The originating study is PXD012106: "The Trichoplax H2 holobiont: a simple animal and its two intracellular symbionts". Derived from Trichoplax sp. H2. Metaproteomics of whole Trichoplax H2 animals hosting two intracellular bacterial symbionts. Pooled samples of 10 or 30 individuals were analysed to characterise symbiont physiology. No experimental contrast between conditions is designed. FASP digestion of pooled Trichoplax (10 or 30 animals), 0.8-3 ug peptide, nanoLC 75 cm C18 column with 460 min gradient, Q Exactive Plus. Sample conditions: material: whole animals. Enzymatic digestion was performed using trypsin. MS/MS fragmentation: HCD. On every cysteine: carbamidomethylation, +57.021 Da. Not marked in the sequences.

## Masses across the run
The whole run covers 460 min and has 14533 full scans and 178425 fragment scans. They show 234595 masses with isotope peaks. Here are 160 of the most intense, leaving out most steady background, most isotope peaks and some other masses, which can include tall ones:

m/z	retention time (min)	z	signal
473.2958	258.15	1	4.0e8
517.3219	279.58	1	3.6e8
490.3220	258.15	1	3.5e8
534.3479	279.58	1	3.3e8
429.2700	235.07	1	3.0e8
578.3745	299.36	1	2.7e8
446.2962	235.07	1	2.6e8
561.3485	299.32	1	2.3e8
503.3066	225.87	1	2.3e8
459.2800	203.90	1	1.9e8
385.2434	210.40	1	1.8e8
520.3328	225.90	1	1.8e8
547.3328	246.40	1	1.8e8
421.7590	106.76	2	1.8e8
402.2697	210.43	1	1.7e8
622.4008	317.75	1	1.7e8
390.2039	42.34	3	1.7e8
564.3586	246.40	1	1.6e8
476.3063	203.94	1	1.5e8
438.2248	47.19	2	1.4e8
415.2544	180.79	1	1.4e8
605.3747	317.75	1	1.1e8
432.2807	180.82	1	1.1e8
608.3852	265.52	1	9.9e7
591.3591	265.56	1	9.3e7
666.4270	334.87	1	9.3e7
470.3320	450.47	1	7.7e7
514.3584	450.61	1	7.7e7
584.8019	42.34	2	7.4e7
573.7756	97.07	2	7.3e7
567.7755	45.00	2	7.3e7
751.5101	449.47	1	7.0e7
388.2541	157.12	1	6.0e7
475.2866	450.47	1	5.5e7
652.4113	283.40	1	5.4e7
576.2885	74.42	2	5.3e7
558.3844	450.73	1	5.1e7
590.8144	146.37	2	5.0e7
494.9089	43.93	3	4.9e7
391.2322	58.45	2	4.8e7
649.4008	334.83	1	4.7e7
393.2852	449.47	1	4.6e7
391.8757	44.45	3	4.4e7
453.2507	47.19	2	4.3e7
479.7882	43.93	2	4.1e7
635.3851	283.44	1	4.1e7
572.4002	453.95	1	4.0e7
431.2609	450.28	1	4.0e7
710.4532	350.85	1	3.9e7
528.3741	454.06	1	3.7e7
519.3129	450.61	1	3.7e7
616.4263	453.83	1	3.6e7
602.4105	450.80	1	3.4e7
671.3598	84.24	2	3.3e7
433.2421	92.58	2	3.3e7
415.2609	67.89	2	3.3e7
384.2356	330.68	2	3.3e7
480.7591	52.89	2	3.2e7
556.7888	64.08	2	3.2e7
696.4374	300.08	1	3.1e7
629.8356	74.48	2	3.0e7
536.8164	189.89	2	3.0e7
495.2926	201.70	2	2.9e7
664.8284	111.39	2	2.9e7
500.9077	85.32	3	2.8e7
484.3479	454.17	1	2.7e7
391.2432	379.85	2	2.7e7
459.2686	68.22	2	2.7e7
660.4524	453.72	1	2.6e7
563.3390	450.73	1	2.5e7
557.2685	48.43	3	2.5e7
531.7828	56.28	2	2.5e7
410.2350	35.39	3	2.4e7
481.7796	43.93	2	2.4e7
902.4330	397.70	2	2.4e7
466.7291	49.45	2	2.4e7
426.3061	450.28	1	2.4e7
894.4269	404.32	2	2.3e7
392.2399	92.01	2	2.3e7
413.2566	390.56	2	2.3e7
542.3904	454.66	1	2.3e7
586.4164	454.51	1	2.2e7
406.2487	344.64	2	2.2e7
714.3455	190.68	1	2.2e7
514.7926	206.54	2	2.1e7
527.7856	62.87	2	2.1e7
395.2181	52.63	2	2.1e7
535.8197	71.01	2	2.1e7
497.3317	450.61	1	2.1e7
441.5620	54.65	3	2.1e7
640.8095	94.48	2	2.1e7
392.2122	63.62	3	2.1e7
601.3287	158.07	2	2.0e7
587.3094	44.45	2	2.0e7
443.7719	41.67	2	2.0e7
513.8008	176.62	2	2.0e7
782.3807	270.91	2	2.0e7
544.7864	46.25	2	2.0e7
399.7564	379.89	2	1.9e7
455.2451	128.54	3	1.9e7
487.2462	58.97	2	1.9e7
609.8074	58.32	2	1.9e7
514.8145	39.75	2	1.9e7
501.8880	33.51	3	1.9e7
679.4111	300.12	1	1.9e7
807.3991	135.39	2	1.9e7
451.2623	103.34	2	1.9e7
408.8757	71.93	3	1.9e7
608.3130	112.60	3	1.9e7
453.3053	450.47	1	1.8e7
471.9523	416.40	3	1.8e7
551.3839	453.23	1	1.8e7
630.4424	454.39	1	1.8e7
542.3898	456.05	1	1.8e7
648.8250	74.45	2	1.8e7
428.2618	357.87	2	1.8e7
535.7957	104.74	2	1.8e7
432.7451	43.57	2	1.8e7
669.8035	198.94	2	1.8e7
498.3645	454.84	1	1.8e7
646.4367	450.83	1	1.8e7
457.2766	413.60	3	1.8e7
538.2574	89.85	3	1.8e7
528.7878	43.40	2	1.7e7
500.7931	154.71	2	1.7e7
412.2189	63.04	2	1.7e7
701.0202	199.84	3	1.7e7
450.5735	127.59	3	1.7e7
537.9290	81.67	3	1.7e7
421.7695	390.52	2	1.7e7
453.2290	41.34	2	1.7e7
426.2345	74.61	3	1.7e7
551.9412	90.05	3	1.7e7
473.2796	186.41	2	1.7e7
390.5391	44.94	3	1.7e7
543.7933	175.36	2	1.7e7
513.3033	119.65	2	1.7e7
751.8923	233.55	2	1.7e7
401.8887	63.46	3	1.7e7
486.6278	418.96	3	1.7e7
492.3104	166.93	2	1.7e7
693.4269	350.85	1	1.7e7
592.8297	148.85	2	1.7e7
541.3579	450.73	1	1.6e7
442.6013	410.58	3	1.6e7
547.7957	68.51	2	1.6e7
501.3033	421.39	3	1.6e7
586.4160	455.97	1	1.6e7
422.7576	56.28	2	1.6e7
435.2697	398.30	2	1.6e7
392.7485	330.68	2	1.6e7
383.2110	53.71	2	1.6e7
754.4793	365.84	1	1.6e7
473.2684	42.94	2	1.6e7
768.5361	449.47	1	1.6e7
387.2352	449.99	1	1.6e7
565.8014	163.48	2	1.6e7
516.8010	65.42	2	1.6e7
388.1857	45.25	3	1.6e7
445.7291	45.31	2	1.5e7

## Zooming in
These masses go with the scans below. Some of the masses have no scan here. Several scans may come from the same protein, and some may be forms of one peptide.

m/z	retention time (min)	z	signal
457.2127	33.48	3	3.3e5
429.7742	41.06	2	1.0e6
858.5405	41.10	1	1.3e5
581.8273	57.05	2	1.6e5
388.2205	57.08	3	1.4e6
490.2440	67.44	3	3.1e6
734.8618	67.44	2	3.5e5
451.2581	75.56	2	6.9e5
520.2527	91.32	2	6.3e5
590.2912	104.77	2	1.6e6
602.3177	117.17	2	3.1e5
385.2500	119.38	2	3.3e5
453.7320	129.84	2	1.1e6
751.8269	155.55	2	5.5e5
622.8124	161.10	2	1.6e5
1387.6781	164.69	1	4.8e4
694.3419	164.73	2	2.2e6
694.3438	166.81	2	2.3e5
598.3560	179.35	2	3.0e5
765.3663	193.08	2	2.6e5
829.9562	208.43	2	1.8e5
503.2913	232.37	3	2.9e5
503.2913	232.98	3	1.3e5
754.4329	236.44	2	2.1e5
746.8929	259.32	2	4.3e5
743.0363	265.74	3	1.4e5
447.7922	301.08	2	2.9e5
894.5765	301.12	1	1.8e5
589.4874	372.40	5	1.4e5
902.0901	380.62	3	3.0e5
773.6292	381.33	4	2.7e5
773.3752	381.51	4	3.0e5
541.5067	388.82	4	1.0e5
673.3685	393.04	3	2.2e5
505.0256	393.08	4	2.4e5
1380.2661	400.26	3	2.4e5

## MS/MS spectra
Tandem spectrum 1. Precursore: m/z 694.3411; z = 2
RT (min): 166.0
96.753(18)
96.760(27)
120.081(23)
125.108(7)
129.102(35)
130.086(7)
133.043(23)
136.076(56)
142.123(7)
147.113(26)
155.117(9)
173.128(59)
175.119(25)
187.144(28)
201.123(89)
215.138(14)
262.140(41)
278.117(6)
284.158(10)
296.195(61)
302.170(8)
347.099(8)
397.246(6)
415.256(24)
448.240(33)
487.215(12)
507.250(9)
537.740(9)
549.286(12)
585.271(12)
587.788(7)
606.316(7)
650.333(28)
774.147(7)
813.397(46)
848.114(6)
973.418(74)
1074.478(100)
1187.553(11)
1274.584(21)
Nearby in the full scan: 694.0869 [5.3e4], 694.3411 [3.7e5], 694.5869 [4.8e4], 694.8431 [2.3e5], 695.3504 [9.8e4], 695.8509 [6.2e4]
Annotation:
y1 +K 147.113
y2 +D 262.140
y4 +SV 448.240
y5 +T 549.286
y6 +T 650.333
y7 +Y 813.397
y8 +C 973.418
y8^2+ 487.215
y9 +T 1074.478
y9^2+ 537.740
y10 +L 1187.553
y11 +S 1274.584
b2 +LS 201.123
b4 +LT 415.256
y1-H2O 129.102
y1-NH3 130.086
y10-H2O^2+ 585.271
b3-H2O 296.195
b4-H2O 397.246
a2 173.128
internal-LT-CO 187.144
internal-LT 215.138
internal-SLT-H2O 284.158
internal-SLT 302.170
imm. C(cam) 133.043
imm. Y 136.076
Peptide call: LSLTCYTTSVDK
Conf.: very high, 99%
From: Hydroxymethylglutaryl-CoA synthase (TRIADDRAFT_27878, B3S1Q3, Trichoplax adhaerens)

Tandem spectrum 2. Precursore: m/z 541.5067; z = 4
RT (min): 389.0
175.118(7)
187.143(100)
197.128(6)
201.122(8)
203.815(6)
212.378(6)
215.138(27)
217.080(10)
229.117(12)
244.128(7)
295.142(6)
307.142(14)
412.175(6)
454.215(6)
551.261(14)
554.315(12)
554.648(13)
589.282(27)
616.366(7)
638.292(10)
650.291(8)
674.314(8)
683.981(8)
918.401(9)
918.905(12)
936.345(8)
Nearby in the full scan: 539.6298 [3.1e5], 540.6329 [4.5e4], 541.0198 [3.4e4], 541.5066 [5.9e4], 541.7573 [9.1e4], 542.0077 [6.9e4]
Annotation:
y2 +CK 307.142
y3 +F 454.215
y4 +P 551.261
y5 +S 638.292
y14^2+ 918.401
y15^3+ +L 650.291
y16^3+ +T 683.981
b2 +IT 215.138
b2-H2O 197.128
a2 187.143
internal-LD-CO 201.122
internal-DT 217.080
internal-LD 229.117
internal-DK 244.128
y14^2+ iso1 918.905
Peptide call: ITLDTFDKFCFHSPFCK
Conf.: high, 90%
From: Hydroxymethylglutaryl-CoA synthase (TRIADDRAFT_27878, B3S1Q3, Trichoplax adhaerens)

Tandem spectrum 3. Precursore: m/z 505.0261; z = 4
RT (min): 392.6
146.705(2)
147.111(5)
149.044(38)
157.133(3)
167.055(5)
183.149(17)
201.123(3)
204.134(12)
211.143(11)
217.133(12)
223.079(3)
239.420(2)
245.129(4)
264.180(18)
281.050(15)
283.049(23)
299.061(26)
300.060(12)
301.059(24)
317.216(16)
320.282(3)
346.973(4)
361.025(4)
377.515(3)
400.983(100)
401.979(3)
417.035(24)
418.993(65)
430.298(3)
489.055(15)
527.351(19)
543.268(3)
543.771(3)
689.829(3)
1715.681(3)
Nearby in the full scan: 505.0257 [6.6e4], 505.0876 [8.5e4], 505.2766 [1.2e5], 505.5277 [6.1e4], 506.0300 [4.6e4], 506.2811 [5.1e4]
Annotation:
y1 +K 147.111
y2 +G 204.134
y3 +L 317.216
y4 +I 430.298
y5 +P 527.351
y5^2+ 264.180
b9^2+ 543.268
a2 157.133
b9^2+ iso1 543.771
Peptide call: ALDHKFEPFYEIPILGK
Conf.: high, 90%
From: Nucleoside phosphorylase domain-containing protein (TRIADDRAFT_31186, B3S8H0, Trichoplax adhaerens)

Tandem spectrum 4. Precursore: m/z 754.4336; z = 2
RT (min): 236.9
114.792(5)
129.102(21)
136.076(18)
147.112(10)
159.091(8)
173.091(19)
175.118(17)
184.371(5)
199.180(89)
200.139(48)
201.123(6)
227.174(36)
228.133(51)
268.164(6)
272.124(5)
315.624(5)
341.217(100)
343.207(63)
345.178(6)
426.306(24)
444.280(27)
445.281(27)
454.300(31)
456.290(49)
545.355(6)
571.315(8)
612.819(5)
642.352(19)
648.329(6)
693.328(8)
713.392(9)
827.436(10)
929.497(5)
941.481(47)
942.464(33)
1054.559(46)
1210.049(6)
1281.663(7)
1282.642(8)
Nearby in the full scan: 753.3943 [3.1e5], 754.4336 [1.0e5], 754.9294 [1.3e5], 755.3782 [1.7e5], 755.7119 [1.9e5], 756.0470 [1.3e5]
Annotation:
y1 +R 175.118
y3 +PA 343.207
y4 +I 456.290
y5 +D 571.315
y6 +A 642.352
y7 +A 713.392
y8 +N 827.436
y9 +N 941.481
y10 +I 1054.559
b2 +LI 227.174
b3 +N 341.217
b4 +I 454.300
a2 199.180
a4 426.306
internal-IN-CO 200.139
internal-IN 228.133
Peptide call: LINIINNAADIPAR
Conf.: very high, 99%
From: Hydroxymethylglutaryl-CoA synthase (TRIADDRAFT_27878, B3S1Q3, Trichoplax adhaerens)

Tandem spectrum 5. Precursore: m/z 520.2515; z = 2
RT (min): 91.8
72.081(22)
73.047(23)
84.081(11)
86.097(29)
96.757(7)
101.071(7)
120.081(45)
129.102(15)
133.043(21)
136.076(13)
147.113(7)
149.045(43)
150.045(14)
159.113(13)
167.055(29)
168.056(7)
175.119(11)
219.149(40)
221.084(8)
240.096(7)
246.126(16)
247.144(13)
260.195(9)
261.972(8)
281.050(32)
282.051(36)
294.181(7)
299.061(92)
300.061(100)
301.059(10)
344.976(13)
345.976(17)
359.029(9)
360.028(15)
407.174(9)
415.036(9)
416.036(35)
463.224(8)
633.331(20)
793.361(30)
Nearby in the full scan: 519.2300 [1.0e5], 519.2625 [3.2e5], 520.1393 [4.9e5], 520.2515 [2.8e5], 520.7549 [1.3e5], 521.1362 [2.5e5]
Annotation:
y1 +R 175.119
y5 463.224
y7 +LG 633.331
y8 +C 793.361
b2 +FV 247.144
b3 +C 407.174
a2 219.149
imm. V 72.081
imm. L/I 86.097
imm. F 120.081
imm. C(cam) 133.043
Peptide call: FVCLGGSSGR
Conf.: high, 90%
From: Nucleoside phosphorylase domain-containing protein (TRIADDRAFT_31186, B3S8H0, Trichoplax adhaerens)

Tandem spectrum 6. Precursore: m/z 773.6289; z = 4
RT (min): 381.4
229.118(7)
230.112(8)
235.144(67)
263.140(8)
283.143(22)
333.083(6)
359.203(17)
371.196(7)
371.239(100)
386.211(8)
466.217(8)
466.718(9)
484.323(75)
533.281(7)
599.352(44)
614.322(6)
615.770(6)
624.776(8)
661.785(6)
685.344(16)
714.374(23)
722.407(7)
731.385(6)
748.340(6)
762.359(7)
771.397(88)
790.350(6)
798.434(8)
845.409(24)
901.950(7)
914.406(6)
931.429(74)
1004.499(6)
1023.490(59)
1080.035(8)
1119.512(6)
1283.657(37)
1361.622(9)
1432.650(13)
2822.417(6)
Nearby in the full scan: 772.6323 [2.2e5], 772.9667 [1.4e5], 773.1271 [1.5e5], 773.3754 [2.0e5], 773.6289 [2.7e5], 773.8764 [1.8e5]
Annotation:
y3 +PVR 371.239
y4 +I 484.323
y5 +D 599.352
y6 +D 714.374
y7 +G 771.397
y8 +C 931.429
y8^2+ 466.217
b2 +TQ 230.112
b3 +R 386.211
b4 +F 533.281
b6 +PT 731.385
b10 1119.512
b11^2+ +E 624.776
b12 +L 1361.622
b13 +A 1432.650
b15^2+ +KE 845.409
b16^2+ +L 901.950
b18^2+ +QD 1023.490
b19^2+ +L 1080.035
y8-NH3 914.406
b11-H2O^2+ 615.770
internal-DL 229.118
internal-CGD 333.083
y8^2+ iso1 466.718
Peptide call: TQRFPTGTDDELAKELQDLCGDDIPVR via the M+2 peak
Conf.: very high, 99%
From: Nucleoside phosphorylase domain-containing protein (TRIADDRAFT_31186, B3S8H0, Trichoplax adhaerens)

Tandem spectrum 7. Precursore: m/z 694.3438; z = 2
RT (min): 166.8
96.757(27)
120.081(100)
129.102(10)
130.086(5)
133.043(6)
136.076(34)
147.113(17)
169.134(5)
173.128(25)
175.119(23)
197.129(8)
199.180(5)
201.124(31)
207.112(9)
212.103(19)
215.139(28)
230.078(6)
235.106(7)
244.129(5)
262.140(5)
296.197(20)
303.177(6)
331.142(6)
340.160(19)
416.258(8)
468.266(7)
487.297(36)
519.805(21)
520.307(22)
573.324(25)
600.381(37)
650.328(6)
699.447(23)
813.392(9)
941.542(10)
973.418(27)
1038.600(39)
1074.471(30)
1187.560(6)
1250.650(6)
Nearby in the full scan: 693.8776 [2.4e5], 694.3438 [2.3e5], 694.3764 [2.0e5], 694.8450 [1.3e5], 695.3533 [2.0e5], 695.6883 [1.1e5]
The same precursor as scan 1. Recurring here: that scan's b2, y1, y2, y6, y7, y8, y9 and y10.
Annotation:
y1 +K 147.113
y2 +D 262.140
y6 650.328
y7 +Y 813.392
y8 +C 973.418
y9 +T 1074.471
y10 +L 1187.560
b2 +LS 201.124
y1-H2O 129.102
y1-NH3 130.086
y2-H2O 244.129
b3-H2O 296.197
a2 173.128
imm. C(cam) 133.043
imm. Y 136.076
Peptide call: LSLTCYTTSVDK
Conf.: very high, 99%
From: Hydroxymethylglutaryl-CoA synthase (TRIADDRAFT_27878, B3S1Q3, Trichoplax adhaerens)
Probably co-isolated: FSNPNQVIALQR (2+, m/z 693.88): y1 175.119, b2 235.106, y2 303.177, y3 416.258, y4 487.297, y5 600.381, y6 699.447, y9 1038.600

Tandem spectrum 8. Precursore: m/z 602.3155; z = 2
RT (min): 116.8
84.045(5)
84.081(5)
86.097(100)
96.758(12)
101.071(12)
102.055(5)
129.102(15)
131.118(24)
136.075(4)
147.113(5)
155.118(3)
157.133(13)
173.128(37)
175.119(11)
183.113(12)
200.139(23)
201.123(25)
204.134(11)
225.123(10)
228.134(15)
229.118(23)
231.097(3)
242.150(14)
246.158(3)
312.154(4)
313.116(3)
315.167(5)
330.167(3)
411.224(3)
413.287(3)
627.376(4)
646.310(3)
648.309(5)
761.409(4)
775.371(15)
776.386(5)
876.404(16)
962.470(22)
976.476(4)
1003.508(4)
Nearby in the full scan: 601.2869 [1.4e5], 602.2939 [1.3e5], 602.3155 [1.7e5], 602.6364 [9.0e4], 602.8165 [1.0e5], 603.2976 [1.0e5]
Annotation:
y1 +K 147.113
y2 +G 204.134
y6 648.309
y7 +L 761.409
y9 +SN 962.470
b2 +LQ 242.150
y1-H2O 129.102
y3-H2O 315.167
b2-NH3 225.123
b3-NH3 312.154
imm. E-H2O 84.045
imm. K-NH3 84.081
imm. L/I 86.097
imm. Q 101.071
imm. E 102.055
Peptide call: LQSNLSDLEGK
Conf.: very high, 99%
From: Ubiquitin carboxyl-terminal hydrolase (TRIADDRAFT_50992, B3SA37, Trichoplax adhaerens)

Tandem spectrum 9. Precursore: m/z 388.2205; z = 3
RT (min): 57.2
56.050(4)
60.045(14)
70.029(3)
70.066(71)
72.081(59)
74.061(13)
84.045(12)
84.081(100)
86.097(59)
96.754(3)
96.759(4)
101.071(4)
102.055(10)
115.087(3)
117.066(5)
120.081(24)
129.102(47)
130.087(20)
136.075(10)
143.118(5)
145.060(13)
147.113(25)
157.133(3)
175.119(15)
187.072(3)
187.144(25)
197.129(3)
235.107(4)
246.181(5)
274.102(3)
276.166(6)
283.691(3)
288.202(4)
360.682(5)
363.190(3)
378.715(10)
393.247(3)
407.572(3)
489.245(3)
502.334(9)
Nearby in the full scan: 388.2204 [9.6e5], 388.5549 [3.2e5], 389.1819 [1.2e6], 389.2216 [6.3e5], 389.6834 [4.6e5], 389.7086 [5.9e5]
Annotation:
y1 +K 147.113
y1^2+ 74.061
y2 +V 246.181
y3 +F 393.247
y3^2+ 197.129
y6^2+ +PDD 360.682
b2^2+ +KK 129.102
y1-NH3 130.087
imm. S 60.045
imm. P 70.066
imm. V 72.081
imm. K-NH3 84.081
imm. F 120.081
Peptide call: KKVSPDDFVK
Conf.: high, 95%
From: Hydroxymethylglutaryl-CoA synthase (TRIADDRAFT_27878, B3S1Q3, Trichoplax adhaerens)

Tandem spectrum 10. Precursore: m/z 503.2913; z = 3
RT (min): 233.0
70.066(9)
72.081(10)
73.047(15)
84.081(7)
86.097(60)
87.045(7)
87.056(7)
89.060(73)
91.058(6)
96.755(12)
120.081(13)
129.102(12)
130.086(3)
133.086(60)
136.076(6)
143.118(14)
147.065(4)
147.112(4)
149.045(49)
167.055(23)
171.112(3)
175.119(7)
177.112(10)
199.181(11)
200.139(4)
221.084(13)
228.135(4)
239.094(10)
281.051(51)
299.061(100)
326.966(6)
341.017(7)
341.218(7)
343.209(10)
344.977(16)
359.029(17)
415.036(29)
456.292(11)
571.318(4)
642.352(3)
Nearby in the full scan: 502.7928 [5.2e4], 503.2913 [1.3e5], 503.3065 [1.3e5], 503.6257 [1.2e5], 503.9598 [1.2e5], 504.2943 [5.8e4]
The same neutral mass as scan 4, in a different charge state, but 4 min earlier. Recurring here: that scan's b3, y1, y3, y4, y5 and y6.
Annotation:
y1 +R 175.119
y3 +PA 343.209
y4 +I 456.292
y5 +D 571.318
y6 +A 642.352
b3 +LIN 341.218
a2 199.181
imm. P 70.066
imm. L/I 86.097
imm. N 87.056
Peptide call: LINIINNAADIPAR
Conf.: high, 90%
From: Hydroxymethylglutaryl-CoA synthase (TRIADDRAFT_27878, B3S1Q3, Trichoplax adhaerens)

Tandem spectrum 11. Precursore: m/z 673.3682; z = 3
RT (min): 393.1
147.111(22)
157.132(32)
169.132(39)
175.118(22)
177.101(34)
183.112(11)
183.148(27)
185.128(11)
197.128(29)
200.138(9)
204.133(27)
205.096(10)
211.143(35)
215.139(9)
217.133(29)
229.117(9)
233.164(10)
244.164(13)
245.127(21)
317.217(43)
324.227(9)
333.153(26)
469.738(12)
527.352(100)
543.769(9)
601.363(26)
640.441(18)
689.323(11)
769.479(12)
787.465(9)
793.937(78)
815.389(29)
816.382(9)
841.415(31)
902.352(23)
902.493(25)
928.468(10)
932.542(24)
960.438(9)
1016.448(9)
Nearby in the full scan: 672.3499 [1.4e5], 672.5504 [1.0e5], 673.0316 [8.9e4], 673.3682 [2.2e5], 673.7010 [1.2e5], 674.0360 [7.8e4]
Annotation:
y1 +K 147.111
y2 +G 204.133
y3 +L 317.217
y5 +PI 527.352
y6 +I 640.441
y7 +E 769.479
y8 +Y 932.542
b2 +AL 185.128
b7 841.415
b8^2+ +P 469.738
b11^2+ +FYE 689.323
a2 157.132
internal-IPI 324.227
Peptide call: ALDHKFEPFYEIPILGK via the M+1 peak
Conf.: very high, 99%
From: Nucleoside phosphorylase domain-containing protein (TRIADDRAFT_31186, B3S8H0, Trichoplax adhaerens)

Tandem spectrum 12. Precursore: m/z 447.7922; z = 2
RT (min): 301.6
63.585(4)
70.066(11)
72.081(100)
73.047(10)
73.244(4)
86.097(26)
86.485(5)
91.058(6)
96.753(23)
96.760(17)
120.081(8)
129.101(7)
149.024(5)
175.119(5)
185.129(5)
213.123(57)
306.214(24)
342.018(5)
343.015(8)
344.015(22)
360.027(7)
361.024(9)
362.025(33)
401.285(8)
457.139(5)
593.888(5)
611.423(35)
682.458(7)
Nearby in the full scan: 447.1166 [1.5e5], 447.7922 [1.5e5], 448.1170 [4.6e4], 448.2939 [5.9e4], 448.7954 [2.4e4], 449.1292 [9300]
Annotation:
y1 +R 175.119
y3 +LL 401.285
y5 +PI 611.423
y5^2+ 306.214
y6 +A 682.458
b2 +(ac)-AV 213.123
a2 185.129
imm. P 70.066
imm. V 72.081
imm. L/I 86.097
Peptide call: (ac)-AVAPILLR
Conf.: very high, 99%
From: 3'(2'),5'-bisphosphate nucleotidase 1 (TRIADDRAFT_59822, B3S6J0, Trichoplax adhaerens)

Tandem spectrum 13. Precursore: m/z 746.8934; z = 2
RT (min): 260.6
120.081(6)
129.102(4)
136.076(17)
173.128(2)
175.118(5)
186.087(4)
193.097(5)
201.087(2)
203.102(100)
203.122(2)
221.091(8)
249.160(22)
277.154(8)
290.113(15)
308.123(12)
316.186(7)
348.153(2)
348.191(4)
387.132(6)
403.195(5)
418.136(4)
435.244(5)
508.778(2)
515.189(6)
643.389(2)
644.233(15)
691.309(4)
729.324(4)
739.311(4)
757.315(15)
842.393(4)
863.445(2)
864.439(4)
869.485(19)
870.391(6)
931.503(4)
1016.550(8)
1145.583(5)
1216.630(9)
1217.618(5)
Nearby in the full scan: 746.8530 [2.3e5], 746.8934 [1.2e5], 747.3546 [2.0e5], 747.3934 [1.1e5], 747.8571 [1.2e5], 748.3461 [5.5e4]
Annotation:
y1 +R 175.118
y5 643.389
y7 +PE 869.485
y7^2+ 435.244
y8 +F 1016.550
y8^2+ 508.778
y9 +E 1145.583
y10 +A 1216.630
b2 +YI 277.154
b3 +A 348.191
a2 249.160
internal-AEF 348.153
imm. F 120.081
imm. Y 136.076
Peptide call: YIAEFPELQNLR
Conf.: very high, 99%
From: Hydroxymethylglutaryl-CoA synthase (TRIADDRAFT_27878, B3S1Q3, Trichoplax adhaerens)

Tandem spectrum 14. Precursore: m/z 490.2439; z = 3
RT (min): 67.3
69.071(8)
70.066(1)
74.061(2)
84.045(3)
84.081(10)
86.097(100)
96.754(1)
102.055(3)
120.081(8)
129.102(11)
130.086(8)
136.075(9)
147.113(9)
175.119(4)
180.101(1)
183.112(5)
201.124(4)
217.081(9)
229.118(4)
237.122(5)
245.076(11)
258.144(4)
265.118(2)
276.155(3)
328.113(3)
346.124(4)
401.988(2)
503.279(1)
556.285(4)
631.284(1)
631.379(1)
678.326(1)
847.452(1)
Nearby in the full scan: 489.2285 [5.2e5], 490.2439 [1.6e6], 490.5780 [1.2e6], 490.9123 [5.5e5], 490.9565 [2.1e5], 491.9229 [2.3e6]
Annotation:
y1 +K 147.113
y1^2+ 74.061
y2 +E 276.155
y4 +NI 503.279
y5 +K 631.379
y7 +TD 847.452
y9^2+ +TY 556.285
y11^2+ +DE 678.326
b2 +ID 229.118
y1-H2O 129.102
y1-NH3 130.086
y2-H2O 258.144
a2 201.124
internal-TD 217.081
internal-TY-CO 237.122
internal-DE 245.076
internal-TY 265.118
internal-DET-H2O 328.113
internal-DET 346.124
imm. E-H2O 84.045
imm. K-NH3 84.081
imm. L/I 86.097
imm. E 102.055
imm. Y 136.075
Peptide call: IDETYTDKNIEK
Conf.: very high, 99%
From: Hydroxymethylglutaryl-CoA synthase (TRIADDRAFT_27878, B3S1Q3, Trichoplax adhaerens)

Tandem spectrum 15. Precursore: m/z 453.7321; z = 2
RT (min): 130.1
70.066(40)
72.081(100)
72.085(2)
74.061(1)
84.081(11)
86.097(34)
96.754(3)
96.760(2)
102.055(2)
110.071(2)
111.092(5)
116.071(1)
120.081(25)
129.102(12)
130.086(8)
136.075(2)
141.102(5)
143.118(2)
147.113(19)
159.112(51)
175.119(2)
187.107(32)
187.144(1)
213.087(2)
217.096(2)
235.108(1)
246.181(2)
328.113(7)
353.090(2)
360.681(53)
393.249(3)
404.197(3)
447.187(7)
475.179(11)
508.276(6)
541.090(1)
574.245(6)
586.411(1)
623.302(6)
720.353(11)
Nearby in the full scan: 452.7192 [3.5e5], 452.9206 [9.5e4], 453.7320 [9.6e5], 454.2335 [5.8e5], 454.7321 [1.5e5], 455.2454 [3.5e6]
Against scan 9, this peptide measures about 256.19 Da lighter. The peaks in common include scan 9's y1, y2, y3 and y6^2+.
Annotation:
y1 +K 147.113
y2 +V 246.181
y3 +F 393.249
y4 +D 508.276
y5 +D 623.302
y6 +P 720.353
y6^2+ 360.681
y7^2+ +S 404.197
b2 +VS 187.107
y1-H2O 129.102
y1-NH3 130.086
a2 159.112
internal-PD 213.087
internal-PDD 328.113
internal-PDDF 475.179
internal-PDDFV 574.245
imm. P 70.066
imm. V 72.081
imm. K-NH3 84.081
imm. F 120.081
Peptide call: VSPDDFVK
Conf.: very high, 99%
From: Hydroxymethylglutaryl-CoA synthase (TRIADDRAFT_27878, B3S1Q3, Trichoplax adhaerens)

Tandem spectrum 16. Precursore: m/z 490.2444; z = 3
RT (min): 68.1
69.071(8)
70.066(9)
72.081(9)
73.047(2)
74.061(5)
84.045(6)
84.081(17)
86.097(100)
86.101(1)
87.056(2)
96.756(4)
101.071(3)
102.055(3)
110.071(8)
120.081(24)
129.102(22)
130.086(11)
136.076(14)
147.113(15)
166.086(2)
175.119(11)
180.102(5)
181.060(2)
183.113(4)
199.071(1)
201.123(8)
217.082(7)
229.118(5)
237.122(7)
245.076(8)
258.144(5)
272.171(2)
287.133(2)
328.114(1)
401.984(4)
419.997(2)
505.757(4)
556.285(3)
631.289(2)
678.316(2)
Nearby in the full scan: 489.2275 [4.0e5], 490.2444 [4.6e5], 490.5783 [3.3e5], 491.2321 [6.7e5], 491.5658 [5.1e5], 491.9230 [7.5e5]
Same precursor as scan 14. Shared peaks include that scan's b2, y1, y1^2+, y9^2+ and y11^2+.
Annotation:
y1 +K 147.113
y1^2+ 74.061
y8^2+ 505.757
y9^2+ +T 556.285
y11^2+ +DE 678.316
b2 +ID 229.118
y1-H2O 129.102
y1-NH3 130.086
y2-H2O 258.144
a2 201.123
internal-TD-H2O 199.071
internal-TD 217.082
internal-DE 245.076
imm. E-H2O 84.045
imm. K-NH3 84.081
imm. L/I 86.097
imm. N 87.056
imm. E 102.055
imm. Y 136.076
Peptide call: IDETYTDKNIEK
Conf.: high, 90%
From: Hydroxymethylglutaryl-CoA synthase (TRIADDRAFT_27878, B3S1Q3, Trichoplax adhaerens)

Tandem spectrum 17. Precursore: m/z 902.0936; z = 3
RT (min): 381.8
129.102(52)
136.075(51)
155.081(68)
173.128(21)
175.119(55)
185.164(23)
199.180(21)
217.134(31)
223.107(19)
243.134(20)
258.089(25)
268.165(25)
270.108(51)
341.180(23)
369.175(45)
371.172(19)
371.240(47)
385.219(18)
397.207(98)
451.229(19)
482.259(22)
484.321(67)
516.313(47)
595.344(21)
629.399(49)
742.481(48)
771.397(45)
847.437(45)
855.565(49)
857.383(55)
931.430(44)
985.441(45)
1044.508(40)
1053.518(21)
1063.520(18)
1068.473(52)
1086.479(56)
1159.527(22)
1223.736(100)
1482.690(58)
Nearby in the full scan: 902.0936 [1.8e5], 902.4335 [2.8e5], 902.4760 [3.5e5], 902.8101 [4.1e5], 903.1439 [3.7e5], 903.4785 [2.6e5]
Annotation:
y1 +R 175.119
y3 +PV 371.240
y4 +I 484.321
y7 +GDD 771.397
y8 +C 931.430
y9 +L 1044.508
y10 +D 1159.527
a2 217.134
Peptide call: FPTGTDDELAKELQDLCGDDIPVR
Conf.: high, 90%
From: Nucleoside phosphorylase domain-containing protein (TRIADDRAFT_31186, B3S8H0, Trichoplax adhaerens)
Probably co-isolated: ITFHGEGDQTPGLEPGDVIIILQQK (3+, m/z 902.48): y4 516.313, y5 629.399, y6 742.481, y7 855.565, b9 985.441, b10 1086.479, y11 1223.736, b14 1482.690

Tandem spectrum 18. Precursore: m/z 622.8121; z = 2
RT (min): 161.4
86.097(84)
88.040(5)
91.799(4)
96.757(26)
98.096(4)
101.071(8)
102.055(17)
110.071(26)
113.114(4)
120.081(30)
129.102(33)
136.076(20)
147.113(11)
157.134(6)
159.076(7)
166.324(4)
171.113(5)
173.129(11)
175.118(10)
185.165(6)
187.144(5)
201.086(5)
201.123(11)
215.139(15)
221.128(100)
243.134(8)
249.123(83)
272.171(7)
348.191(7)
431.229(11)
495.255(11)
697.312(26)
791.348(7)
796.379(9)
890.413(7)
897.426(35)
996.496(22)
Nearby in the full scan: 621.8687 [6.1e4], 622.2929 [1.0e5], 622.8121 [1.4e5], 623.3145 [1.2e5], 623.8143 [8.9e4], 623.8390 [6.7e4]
Annotation:
y1 +K 147.113
y4 +NSF 495.255
y6 +SN(deam) 697.312
y7 +V 796.379
y8 +T 897.426
y9 +V 996.496
b2 +TF 249.123
b3 +V 348.191
y1-H2O 129.102
b4-H2O 431.229
a2 221.128
internal-VT-CO 173.129
internal-VT 201.123
imm. F 120.081
Peptide call: TFVTVSN(deam)NSFK
Conf.: high, 90%
Next best: TFVTVSNN(deam)SFK (very low, 5%)
Too few site-determining ions to place the modification firmly.
From: Hydroxymethylglutaryl-CoA synthase (TRIADDRAFT_27878, B3S1Q3, Trichoplax adhaerens)

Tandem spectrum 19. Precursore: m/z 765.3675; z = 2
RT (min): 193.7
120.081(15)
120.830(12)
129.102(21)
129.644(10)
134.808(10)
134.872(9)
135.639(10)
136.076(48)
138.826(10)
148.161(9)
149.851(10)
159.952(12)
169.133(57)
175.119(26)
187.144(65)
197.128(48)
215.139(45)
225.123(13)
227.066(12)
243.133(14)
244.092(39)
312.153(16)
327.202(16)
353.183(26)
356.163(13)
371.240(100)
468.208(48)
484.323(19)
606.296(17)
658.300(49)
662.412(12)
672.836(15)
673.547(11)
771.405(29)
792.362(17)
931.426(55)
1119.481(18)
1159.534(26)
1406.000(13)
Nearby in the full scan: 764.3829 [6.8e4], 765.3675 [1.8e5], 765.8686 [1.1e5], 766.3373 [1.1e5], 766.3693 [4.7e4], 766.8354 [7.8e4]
Relative to scan 17, this peptide measures about 1174.54 Da lighter. Shared peaks include that scan's y1, y3, y4, y7, y8 and y10.
Annotation:
y1 +R 175.119
y3 +PV 371.240
y4 +I 484.323
y7 +GDD 771.405
y8 +C 931.426
y10 +DL 1159.534
b2 +EL 243.133
b2-H2O 225.123
b3-H2O 353.183
b4-H2O 468.208
a2 215.139
internal-PV-CO 169.133
internal-PV 197.128
internal-QD 244.092
Peptide call: ELQDLCGDDIPVR
Conf.: very high, 99%
From: Nucleoside phosphorylase domain-containing protein (TRIADDRAFT_31186, B3S8H0, Trichoplax adhaerens)

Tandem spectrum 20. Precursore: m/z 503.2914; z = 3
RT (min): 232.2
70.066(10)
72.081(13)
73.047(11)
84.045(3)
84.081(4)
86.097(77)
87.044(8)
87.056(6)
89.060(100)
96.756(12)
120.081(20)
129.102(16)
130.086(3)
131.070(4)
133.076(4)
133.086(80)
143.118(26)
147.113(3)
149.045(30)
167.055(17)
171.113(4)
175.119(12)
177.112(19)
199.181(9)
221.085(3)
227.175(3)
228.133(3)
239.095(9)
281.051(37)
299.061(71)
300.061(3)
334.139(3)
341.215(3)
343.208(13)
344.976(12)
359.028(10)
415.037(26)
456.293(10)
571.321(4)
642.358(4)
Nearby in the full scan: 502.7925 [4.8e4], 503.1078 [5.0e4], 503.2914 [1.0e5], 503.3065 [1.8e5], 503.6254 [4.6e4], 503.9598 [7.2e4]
Same neutral mass as scan 4, in a different charge state, but 5 min earlier. The peaks in common include scan 4's b2, b3, y1, y3, y4, y5 and y6.
Annotation:
y1 +R 175.119
y3 +PA 343.208
y4 +I 456.293
y5 +D 571.321
y6 +A 642.358
b2 +LI 227.175
b3 +N 341.215
a2 199.181
imm. P 70.066
imm. L/I 86.097
imm. N 87.056
Peptide call: LINIINNAADIPAR
Conf.: very high, 99%
From: Hydroxymethylglutaryl-CoA synthase (TRIADDRAFT_27878, B3S1Q3, Trichoplax adhaerens)

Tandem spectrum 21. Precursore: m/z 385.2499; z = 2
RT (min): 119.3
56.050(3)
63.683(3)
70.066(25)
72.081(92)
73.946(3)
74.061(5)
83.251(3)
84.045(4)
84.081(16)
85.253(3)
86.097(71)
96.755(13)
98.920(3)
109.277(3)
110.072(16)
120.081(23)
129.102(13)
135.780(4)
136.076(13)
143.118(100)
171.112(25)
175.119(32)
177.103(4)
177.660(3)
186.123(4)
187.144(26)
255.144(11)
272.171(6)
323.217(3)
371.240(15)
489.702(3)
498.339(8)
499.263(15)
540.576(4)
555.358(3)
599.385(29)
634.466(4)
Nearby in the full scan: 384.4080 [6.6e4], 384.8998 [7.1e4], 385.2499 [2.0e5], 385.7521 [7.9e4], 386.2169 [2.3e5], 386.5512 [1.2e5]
Annotation:
y1 +R 175.119
y2 +P 272.171
y4 +IL 498.339
y5 +T 599.385
b2 +AV 171.112
y2-NH3 255.144
a2 143.118
imm. P 70.066
imm. V 72.081
imm. T 74.061
imm. L/I 86.097
Peptide call: AVTILPR
Conf.: very high, 98%
From: Crooked neck-like protein 1 (TRIADDRAFT_33203, B3SCA0, Trichoplax adhaerens)

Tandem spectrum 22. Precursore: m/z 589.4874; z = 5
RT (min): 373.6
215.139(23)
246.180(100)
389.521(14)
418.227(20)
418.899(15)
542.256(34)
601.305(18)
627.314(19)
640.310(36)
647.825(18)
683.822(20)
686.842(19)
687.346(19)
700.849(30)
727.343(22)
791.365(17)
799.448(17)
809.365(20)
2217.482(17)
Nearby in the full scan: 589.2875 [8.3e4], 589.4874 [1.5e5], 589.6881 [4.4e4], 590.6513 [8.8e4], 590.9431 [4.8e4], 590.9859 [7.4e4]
Annotation:
y2 +VK 246.180
y4 +GD 418.227
y7 +EDF 809.365
y11^2+ 640.310
y12^2+ +S 683.822
y13^2+ +S 727.343
b9-H2O^2+ 542.256
b11-H2O^2+ 627.314
b12-H2O^2+ 700.849
a2 215.139
Peptide call: EIDSDKLYHIGFASSDNLKEDFGDVK via the M+1 peak
Conf.: low, 60%
Next best: something unlisted (low, 40%)
From: Nucleoside phosphorylase domain-containing protein (TRIADDRAFT_31186, B3S8H0, Trichoplax adhaerens), if the peptide is right

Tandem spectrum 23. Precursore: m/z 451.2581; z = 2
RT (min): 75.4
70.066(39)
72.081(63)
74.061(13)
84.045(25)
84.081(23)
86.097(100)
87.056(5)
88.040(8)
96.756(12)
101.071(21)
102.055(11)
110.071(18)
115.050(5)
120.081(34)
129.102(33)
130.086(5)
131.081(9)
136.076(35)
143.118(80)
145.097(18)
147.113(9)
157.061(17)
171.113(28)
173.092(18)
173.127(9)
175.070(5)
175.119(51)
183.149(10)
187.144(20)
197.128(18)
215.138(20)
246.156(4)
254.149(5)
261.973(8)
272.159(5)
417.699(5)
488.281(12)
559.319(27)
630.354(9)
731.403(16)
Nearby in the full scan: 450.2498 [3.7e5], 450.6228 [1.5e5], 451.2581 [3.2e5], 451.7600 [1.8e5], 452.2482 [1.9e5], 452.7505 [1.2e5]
Annotation:
y1 +R 175.119
y4 +ALE 488.281
y5 +A 559.319
y6 +A 630.354
y7 +T 731.403
b2 +AV 171.113
b3 +T 272.159
b3-H2O 254.149
a2 143.118
internal-TA-CO 145.097
internal-TA 173.092
imm. V 72.081
imm. T 74.061
imm. E-H2O 84.045
imm. L/I 86.097
imm. E 102.055
Peptide call: AVTAAALER
Conf.: very high, 99%
From: Ubiquitin carboxyl-terminal hydrolase (TRIADDRAFT_50992, B3SA37, Trichoplax adhaerens)

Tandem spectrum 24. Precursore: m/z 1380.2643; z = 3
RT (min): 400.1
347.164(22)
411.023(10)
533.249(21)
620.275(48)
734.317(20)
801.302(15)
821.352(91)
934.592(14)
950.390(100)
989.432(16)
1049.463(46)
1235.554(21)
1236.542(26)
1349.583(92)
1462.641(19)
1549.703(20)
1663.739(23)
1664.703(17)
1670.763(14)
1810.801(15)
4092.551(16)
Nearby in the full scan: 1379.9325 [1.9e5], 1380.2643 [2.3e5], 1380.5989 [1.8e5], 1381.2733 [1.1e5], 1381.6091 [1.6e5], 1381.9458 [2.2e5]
Annotation:
y3 +DGR 347.164
y4 +W 533.249
y5 +S 620.275
y6 +N 734.317
y7 +S 821.352
y8 +E 950.390
y9 +V 1049.463
y10 +W 1235.554
y11 +N 1349.583
y13 +SI 1549.703
y14 +N 1663.739
y15 +F 1810.801
b8-NH3 801.302
Peptide call: DSGNSEVEGIDTTNACYGGTNALFNSINWVESNSWDGR via the M+2 peak
Conf.: low, 60%
Next best: DSGN(deam)SEVEGIDTTNACYGGTNALFNSINWVESNSWDGR via the M+1 peak (very low, 10%); DSGNSEVEGIDTTN(deam)ACYGGTNALFNSINWVESNSWDGR via the M+1 peak (very low, 10%); DSGNSEVEGIDTTNACYGGTN(deam)ALFNSINWVESNSWDGR via the M+1 peak (very low, 10%)
The extra dalton could be deamidation or an isotope peak.
From: Hydroxymethylglutaryl-CoA synthase (TRIADDRAFT_27878, B3S1Q3, Trichoplax adhaerens)

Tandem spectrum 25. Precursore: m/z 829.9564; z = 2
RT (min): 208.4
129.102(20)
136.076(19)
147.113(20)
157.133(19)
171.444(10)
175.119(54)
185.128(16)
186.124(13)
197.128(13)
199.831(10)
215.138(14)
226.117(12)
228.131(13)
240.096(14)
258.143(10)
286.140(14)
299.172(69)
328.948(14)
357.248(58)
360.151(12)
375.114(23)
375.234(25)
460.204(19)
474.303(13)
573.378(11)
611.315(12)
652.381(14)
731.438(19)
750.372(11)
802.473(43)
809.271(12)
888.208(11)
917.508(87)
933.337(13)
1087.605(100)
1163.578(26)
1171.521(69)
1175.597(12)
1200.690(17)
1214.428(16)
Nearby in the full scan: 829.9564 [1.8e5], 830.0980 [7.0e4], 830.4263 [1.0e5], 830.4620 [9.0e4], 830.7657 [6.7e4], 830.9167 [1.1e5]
Annotation:
y1 +R 175.119
y3 +VT 375.234
y4 +V 474.303
y5 +V 573.378
y7 +GT 731.438
y8 +A 802.473
y9 +D 917.508
y11 +GI 1087.605
y12 +L 1200.690
b3 +VGT 258.143
b8-H2O 611.315
a2 129.102
internal-GGL 228.131
internal-GID 286.140
Peptide call: VGTSGGLGIDAGTVVVTR
Conf.: very high, 99%
From: Nucleoside phosphorylase domain-containing protein (TRIADDRAFT_31186, B3S8H0, Trichoplax adhaerens)

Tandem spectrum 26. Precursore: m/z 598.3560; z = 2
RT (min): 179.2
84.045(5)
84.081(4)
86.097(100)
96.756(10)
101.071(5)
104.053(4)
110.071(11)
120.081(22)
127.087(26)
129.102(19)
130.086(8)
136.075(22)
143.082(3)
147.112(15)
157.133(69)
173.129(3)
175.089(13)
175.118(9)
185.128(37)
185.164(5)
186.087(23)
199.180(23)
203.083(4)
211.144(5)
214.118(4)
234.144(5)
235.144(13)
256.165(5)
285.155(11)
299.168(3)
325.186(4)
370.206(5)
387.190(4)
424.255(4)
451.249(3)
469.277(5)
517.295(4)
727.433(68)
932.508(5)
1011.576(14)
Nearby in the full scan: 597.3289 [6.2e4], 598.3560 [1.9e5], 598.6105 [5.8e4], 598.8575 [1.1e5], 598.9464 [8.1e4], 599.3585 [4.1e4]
Annotation:
y1 +K 147.112
y4 +IQE 517.295
y6 +PL 727.433
y9 +ANV 1011.576
b2 +AI 185.128
b3 +A 256.165
b4 +N 370.206
b5 +V 469.277
y1-H2O 129.102
y1-NH3 130.086
y3-NH3 387.190
a2 157.133
internal-AN 186.087
internal-PL 211.144
internal-NV 214.118
internal-ANV 285.155
internal-IAN 299.168
internal-NVPL 424.255
imm. E-H2O 84.045
imm. K-NH3 84.081
imm. L/I 86.097
imm. Q 101.071
Peptide call: AIANVPLIQEK
Conf.: very high, 99%
From: Crooked neck-like protein 1 (TRIADDRAFT_33203, B3SCA0, Trichoplax adhaerens)

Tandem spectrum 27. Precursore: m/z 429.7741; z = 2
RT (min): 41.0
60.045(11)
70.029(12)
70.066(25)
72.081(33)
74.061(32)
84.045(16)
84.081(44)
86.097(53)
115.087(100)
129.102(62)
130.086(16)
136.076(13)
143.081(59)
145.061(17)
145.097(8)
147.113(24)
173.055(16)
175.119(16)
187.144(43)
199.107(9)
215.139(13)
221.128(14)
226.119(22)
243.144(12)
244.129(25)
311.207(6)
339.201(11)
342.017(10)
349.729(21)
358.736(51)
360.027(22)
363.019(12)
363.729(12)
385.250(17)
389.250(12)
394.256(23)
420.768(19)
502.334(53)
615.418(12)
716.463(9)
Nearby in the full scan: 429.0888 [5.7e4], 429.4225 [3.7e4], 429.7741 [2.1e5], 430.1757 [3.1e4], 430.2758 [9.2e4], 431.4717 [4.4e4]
Annotation:
y1 +K 147.113
y3 +NK 389.250
y4 +L 502.334
y5 +I 615.418
y6 +T 716.463
y6^2+ 358.736
y7^2+ +A 394.256
b2 +AA 143.081
b3 +T 244.129
y1-H2O 129.102
y1-NH3 130.086
y6-H2O^2+ 349.729
y7-H2O^2+ 385.250
b3-H2O 226.119
b4-H2O 339.201
a2 115.087
p-H2O^2+ 420.768
internal-TI-CO 187.144
internal-TI 215.139
internal-NK 243.144
imm. T 74.061
imm. K-NH3 84.081
imm. L/I 86.097
Peptide call: AATILNKK
Conf.: very high, 99%
From: Hydroxymethylglutaryl-CoA synthase (TRIADDRAFT_27878, B3S1Q3, Trichoplax adhaerens)

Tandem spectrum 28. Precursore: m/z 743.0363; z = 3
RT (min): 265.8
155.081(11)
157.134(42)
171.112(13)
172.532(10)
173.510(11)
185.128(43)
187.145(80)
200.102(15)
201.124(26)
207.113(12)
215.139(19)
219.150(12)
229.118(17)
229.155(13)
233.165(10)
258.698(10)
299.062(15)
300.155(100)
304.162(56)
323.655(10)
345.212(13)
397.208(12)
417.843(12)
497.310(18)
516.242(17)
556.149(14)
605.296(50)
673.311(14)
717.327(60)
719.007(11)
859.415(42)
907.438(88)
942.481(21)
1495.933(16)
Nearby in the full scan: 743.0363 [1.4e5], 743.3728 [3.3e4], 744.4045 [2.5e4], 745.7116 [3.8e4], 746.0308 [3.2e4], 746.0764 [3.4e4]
Annotation: none made
Peptide call: unknown

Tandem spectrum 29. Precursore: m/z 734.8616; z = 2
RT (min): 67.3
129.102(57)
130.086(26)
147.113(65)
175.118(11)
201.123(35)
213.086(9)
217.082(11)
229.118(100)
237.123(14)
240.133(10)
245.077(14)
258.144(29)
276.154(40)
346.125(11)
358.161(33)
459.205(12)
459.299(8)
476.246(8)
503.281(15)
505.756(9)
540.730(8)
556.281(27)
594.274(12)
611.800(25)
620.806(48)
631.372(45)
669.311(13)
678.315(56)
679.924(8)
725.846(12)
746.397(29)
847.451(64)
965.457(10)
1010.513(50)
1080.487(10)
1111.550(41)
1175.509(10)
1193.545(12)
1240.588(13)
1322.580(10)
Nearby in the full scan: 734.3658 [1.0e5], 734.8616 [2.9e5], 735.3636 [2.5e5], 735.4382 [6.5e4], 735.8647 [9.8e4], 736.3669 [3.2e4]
The same neutral mass as scan 14, at another charge and at about the same time. The peaks in common include scan 14's b2, y1, y2, y4, y5, y7, y9^2+ and y11^2+.
Annotation:
y1 +K 147.113
y2 +E 276.154
y4 +NI 503.281
y5 +K 631.372
y6 +D 746.397
y7 +T 847.451
y8 +Y 1010.513
y8^2+ 505.756
y9 +T 1111.550
y9^2+ 556.281
y10 +E 1240.588
y10^2+ 620.806
y11^2+ +D 678.315
b2 +ID 229.118
b3 +E 358.161
b4 +T 459.205
b9 1080.487
b10 +I 1193.545
b11 +E 1322.580
y1-H2O 129.102
y1-NH3 130.086
y2-H2O 258.144
y10-H2O^2+ 611.800
y11-H2O^2+ 669.311
a2 201.123
p-H2O^2+ 725.846
internal-TD 217.082
internal-DE 245.077
internal-DET 346.125
Peptide call: IDETYTDKNIEK
Conf.: very high, 99%
From: Hydroxymethylglutaryl-CoA synthase (TRIADDRAFT_27878, B3S1Q3, Trichoplax adhaerens)

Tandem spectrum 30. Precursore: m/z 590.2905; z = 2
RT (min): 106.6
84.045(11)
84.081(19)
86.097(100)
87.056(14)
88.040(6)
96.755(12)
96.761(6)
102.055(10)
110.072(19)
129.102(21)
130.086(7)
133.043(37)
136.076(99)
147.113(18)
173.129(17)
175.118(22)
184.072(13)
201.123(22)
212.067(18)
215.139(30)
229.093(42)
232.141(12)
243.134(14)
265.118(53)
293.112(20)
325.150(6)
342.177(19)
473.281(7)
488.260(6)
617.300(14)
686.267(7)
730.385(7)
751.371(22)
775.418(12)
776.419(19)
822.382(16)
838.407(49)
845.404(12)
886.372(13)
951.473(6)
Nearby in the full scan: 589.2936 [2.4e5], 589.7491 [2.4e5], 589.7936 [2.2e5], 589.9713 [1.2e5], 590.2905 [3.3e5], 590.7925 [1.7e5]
Annotation:
y1 +R 175.118
y2 +G 232.141
y4 +QI 473.281
y6 +YD 751.371
y7 +S 838.407
y8 +L 951.473
b2 +NN 229.093
b3 +L 342.177
b2-NH3 212.067
b3-NH3 325.150
a1 87.056
internal-LS-CO 173.129
internal-LS 201.123
imm. Q-NH3 84.045
imm. L/I 86.097
imm. D 88.040
imm. Y 136.076
Peptide call: NNLSYDQIGR
Conf.: very high, 99%
From: Hydroxymethylglutaryl-CoA synthase (TRIADDRAFT_27878, B3S1Q3, Trichoplax adhaerens)

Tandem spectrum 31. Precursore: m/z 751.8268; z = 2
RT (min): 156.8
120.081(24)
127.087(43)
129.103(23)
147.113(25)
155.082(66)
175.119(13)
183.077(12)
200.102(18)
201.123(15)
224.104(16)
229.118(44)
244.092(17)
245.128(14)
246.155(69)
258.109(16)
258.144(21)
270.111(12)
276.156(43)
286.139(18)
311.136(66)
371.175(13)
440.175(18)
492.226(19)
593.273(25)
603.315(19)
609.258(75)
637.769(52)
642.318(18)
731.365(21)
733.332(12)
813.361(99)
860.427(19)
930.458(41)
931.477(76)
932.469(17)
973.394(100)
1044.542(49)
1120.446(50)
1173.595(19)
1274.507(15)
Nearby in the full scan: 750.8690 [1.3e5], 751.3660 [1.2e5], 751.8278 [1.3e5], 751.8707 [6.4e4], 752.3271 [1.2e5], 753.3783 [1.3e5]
Annotation:
y1 +K 147.113
y2 +E 276.156
y4 +SE 492.226
y5 +T 593.273
y7 +GY 813.361
y8 +C 973.394
y9 +F 1120.446
y10^2+ +P 609.258
y11^2+ +G 637.769
b2 +LD 229.118
b3 +G 286.139
y1-H2O 129.103
a2 201.123
a3 258.144
internal-GP-CO 127.087
internal-GP 155.082
internal-PF 245.128
imm. F 120.081
Peptide call: LDGPFCGYTSEEK
Conf.: very high, 99%
From: Nucleoside phosphorylase domain-containing protein (TRIADDRAFT_31186, B3S8H0, Trichoplax adhaerens)

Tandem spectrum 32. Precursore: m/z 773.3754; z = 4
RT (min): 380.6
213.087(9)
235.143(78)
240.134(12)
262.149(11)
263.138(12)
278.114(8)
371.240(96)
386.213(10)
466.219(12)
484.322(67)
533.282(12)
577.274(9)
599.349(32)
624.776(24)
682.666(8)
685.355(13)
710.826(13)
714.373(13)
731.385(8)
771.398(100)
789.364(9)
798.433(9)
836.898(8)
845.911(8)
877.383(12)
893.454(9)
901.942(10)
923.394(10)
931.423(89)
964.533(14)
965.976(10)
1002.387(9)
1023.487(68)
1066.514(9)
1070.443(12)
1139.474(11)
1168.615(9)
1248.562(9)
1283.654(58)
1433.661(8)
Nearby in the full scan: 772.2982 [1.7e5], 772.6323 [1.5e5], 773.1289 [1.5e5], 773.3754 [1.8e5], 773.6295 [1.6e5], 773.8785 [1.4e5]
Annotation:
y3 +PVR 371.240
y4 +I 484.322
y5 +D 599.349
y6 +D 714.373
y7 +G 771.398
y8 +C 931.423
y8^2+ 466.219
b3 +TQR 386.213
b4 +F 533.282
b6 +PT 731.385
b11^2+ 624.776
b16^2+ 901.942
b17^2+ +Q 965.976
b18^2+ +D 1023.487
b18^3+ 682.666
b2-NH3 213.087
b15-NH3^2+ 836.898
Peptide call: TQRFPTGTDDELAKELQDLCGDDIPVR via the M+1 peak
Conf.: very high, 99%
From: Nucleoside phosphorylase domain-containing protein (TRIADDRAFT_31186, B3S8H0, Trichoplax adhaerens)

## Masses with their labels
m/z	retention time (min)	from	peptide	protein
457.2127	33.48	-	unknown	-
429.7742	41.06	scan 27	AATILNKK	Hydroxymethylglutaryl-CoA synthase (B3S1Q3)
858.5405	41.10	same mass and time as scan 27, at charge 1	AATILNKK	Hydroxymethylglutaryl-CoA synthase (B3S1Q3)
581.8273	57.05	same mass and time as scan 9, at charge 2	KKVSPDDFVK	Hydroxymethylglutaryl-CoA synthase (B3S1Q3)
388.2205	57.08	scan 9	KKVSPDDFVK	Hydroxymethylglutaryl-CoA synthase (B3S1Q3)
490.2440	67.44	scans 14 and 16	IDETYTDKNIEK	Hydroxymethylglutaryl-CoA synthase (B3S1Q3)
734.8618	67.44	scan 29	IDETYTDKNIEK	Hydroxymethylglutaryl-CoA synthase (B3S1Q3)
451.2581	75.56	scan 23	AVTAAALER	Ubiquitin carboxyl-terminal hydrolase (B3SA37)
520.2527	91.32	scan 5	FVCLGGSSGR	Nucleoside phosphorylase domain-containing protein (B3S8H0)
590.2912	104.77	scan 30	NNLSYDQIGR	Hydroxymethylglutaryl-CoA synthase (B3S1Q3)
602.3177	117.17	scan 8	LQSNLSDLEGK	Ubiquitin carboxyl-terminal hydrolase (B3SA37)
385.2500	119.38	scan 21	AVTILPR	Crooked neck-like protein 1 (B3SCA0)
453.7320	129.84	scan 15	VSPDDFVK	Hydroxymethylglutaryl-CoA synthase (B3S1Q3)
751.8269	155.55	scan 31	LDGPFCGYTSEEK	Nucleoside phosphorylase domain-containing protein (B3S8H0)
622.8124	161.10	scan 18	TFVTVSN(deam)NSFK (site uncertain)	Hydroxymethylglutaryl-CoA synthase (B3S1Q3)
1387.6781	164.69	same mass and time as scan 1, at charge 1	LSLTCYTTSVDK	Hydroxymethylglutaryl-CoA synthase (B3S1Q3)
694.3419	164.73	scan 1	LSLTCYTTSVDK	Hydroxymethylglutaryl-CoA synthase (B3S1Q3)
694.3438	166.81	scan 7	LSLTCYTTSVDK	Hydroxymethylglutaryl-CoA synthase (B3S1Q3)
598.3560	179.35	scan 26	AIANVPLIQEK	Crooked neck-like protein 1 (B3SCA0)
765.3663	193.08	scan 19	ELQDLCGDDIPVR	Nucleoside phosphorylase domain-containing protein (B3S8H0)
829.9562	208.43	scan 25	VGTSGGLGIDAGTVVVTR	Nucleoside phosphorylase domain-containing protein (B3S8H0)
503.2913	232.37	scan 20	LINIINNAADIPAR	Hydroxymethylglutaryl-CoA synthase (B3S1Q3)
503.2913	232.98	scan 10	LINIINNAADIPAR	Hydroxymethylglutaryl-CoA synthase (B3S1Q3)
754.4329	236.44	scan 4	LINIINNAADIPAR	Hydroxymethylglutaryl-CoA synthase (B3S1Q3)
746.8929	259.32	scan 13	YIAEFPELQNLR	Hydroxymethylglutaryl-CoA synthase (B3S1Q3)
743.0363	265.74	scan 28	unknown	-
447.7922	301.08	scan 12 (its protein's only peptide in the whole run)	(ac)-AVAPILLR	3'(2'),5'-bisphosphate nucleotidase 1 (B3S6J0) (rests on one peptide)
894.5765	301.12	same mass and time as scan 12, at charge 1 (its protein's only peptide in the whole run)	(ac)-AVAPILLR	3'(2'),5'-bisphosphate nucleotidase 1 (B3S6J0) (rests on one peptide)
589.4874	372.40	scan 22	EIDSDKLYHIGFASSDNLKEDFGDVK via the M+1 peak (uncertain)	Nucleoside phosphorylase domain-containing protein (B3S8H0), if the peptide is right
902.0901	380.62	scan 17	FPTGTDDELAKELQDLCGDDIPVR	Nucleoside phosphorylase domain-containing protein (B3S8H0)
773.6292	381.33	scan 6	TQRFPTGTDDELAKELQDLCGDDIPVR via the M+2 peak	Nucleoside phosphorylase domain-containing protein (B3S8H0)
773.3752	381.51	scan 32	TQRFPTGTDDELAKELQDLCGDDIPVR via the M+1 peak	Nucleoside phosphorylase domain-containing protein (B3S8H0)
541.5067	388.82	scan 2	ITLDTFDKFCFHSPFCK	Hydroxymethylglutaryl-CoA synthase (B3S1Q3)
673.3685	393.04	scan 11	ALDHKFEPFYEIPILGK via the M+1 peak	Nucleoside phosphorylase domain-containing protein (B3S8H0)
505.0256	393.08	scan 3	ALDHKFEPFYEIPILGK	Nucleoside phosphorylase domain-containing protein (B3S8H0)
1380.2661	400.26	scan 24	DSGNSEVEGIDTTNACYGGTNALFNSINWVESNSWDGR via the M+2 peak (uncertain)	Hydroxymethylglutaryl-CoA synthase (B3S1Q3)

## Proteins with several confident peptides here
- Scans 1, 2, 4, 7, 9, 10, 13, 14, 15, 16, 18, 20, 24, 27, 29 and 30: 11 peptides of Hydroxymethylglutaryl-CoA synthase (TRIADDRAFT_27878, B3S1Q3, Trichoplax adhaerens). These scans cover residues 76-85, 110-147, 216-227, 236-260, 281-292, 296-318, 387-400 and 405-414 of its 466 residues.
- Scans 3, 5, 6, 11, 17, 19, 25, 31 and 32: 7 peptides of Nucleoside phosphorylase domain-containing protein (TRIADDRAFT_31186, B3S8H0, Trichoplax adhaerens). These scans cover residues 41-50, 125-142, 144-187 and 204-216 of its 297 residues. Scan 22 may belong here too.
- Scans 8 and 23: 2 peptides of Ubiquitin carboxyl-terminal hydrolase (TRIADDRAFT_50992, B3SA37, Trichoplax adhaerens). These scans cover residues 236-246 and 331-339 of its 358 residues.
- Scans 21 and 26: 2 peptides of Crooked neck-like protein 1 (TRIADDRAFT_33203, B3SCA0, Trichoplax adhaerens). These scans cover residues 135-141 and 350-360 of its 665 residues.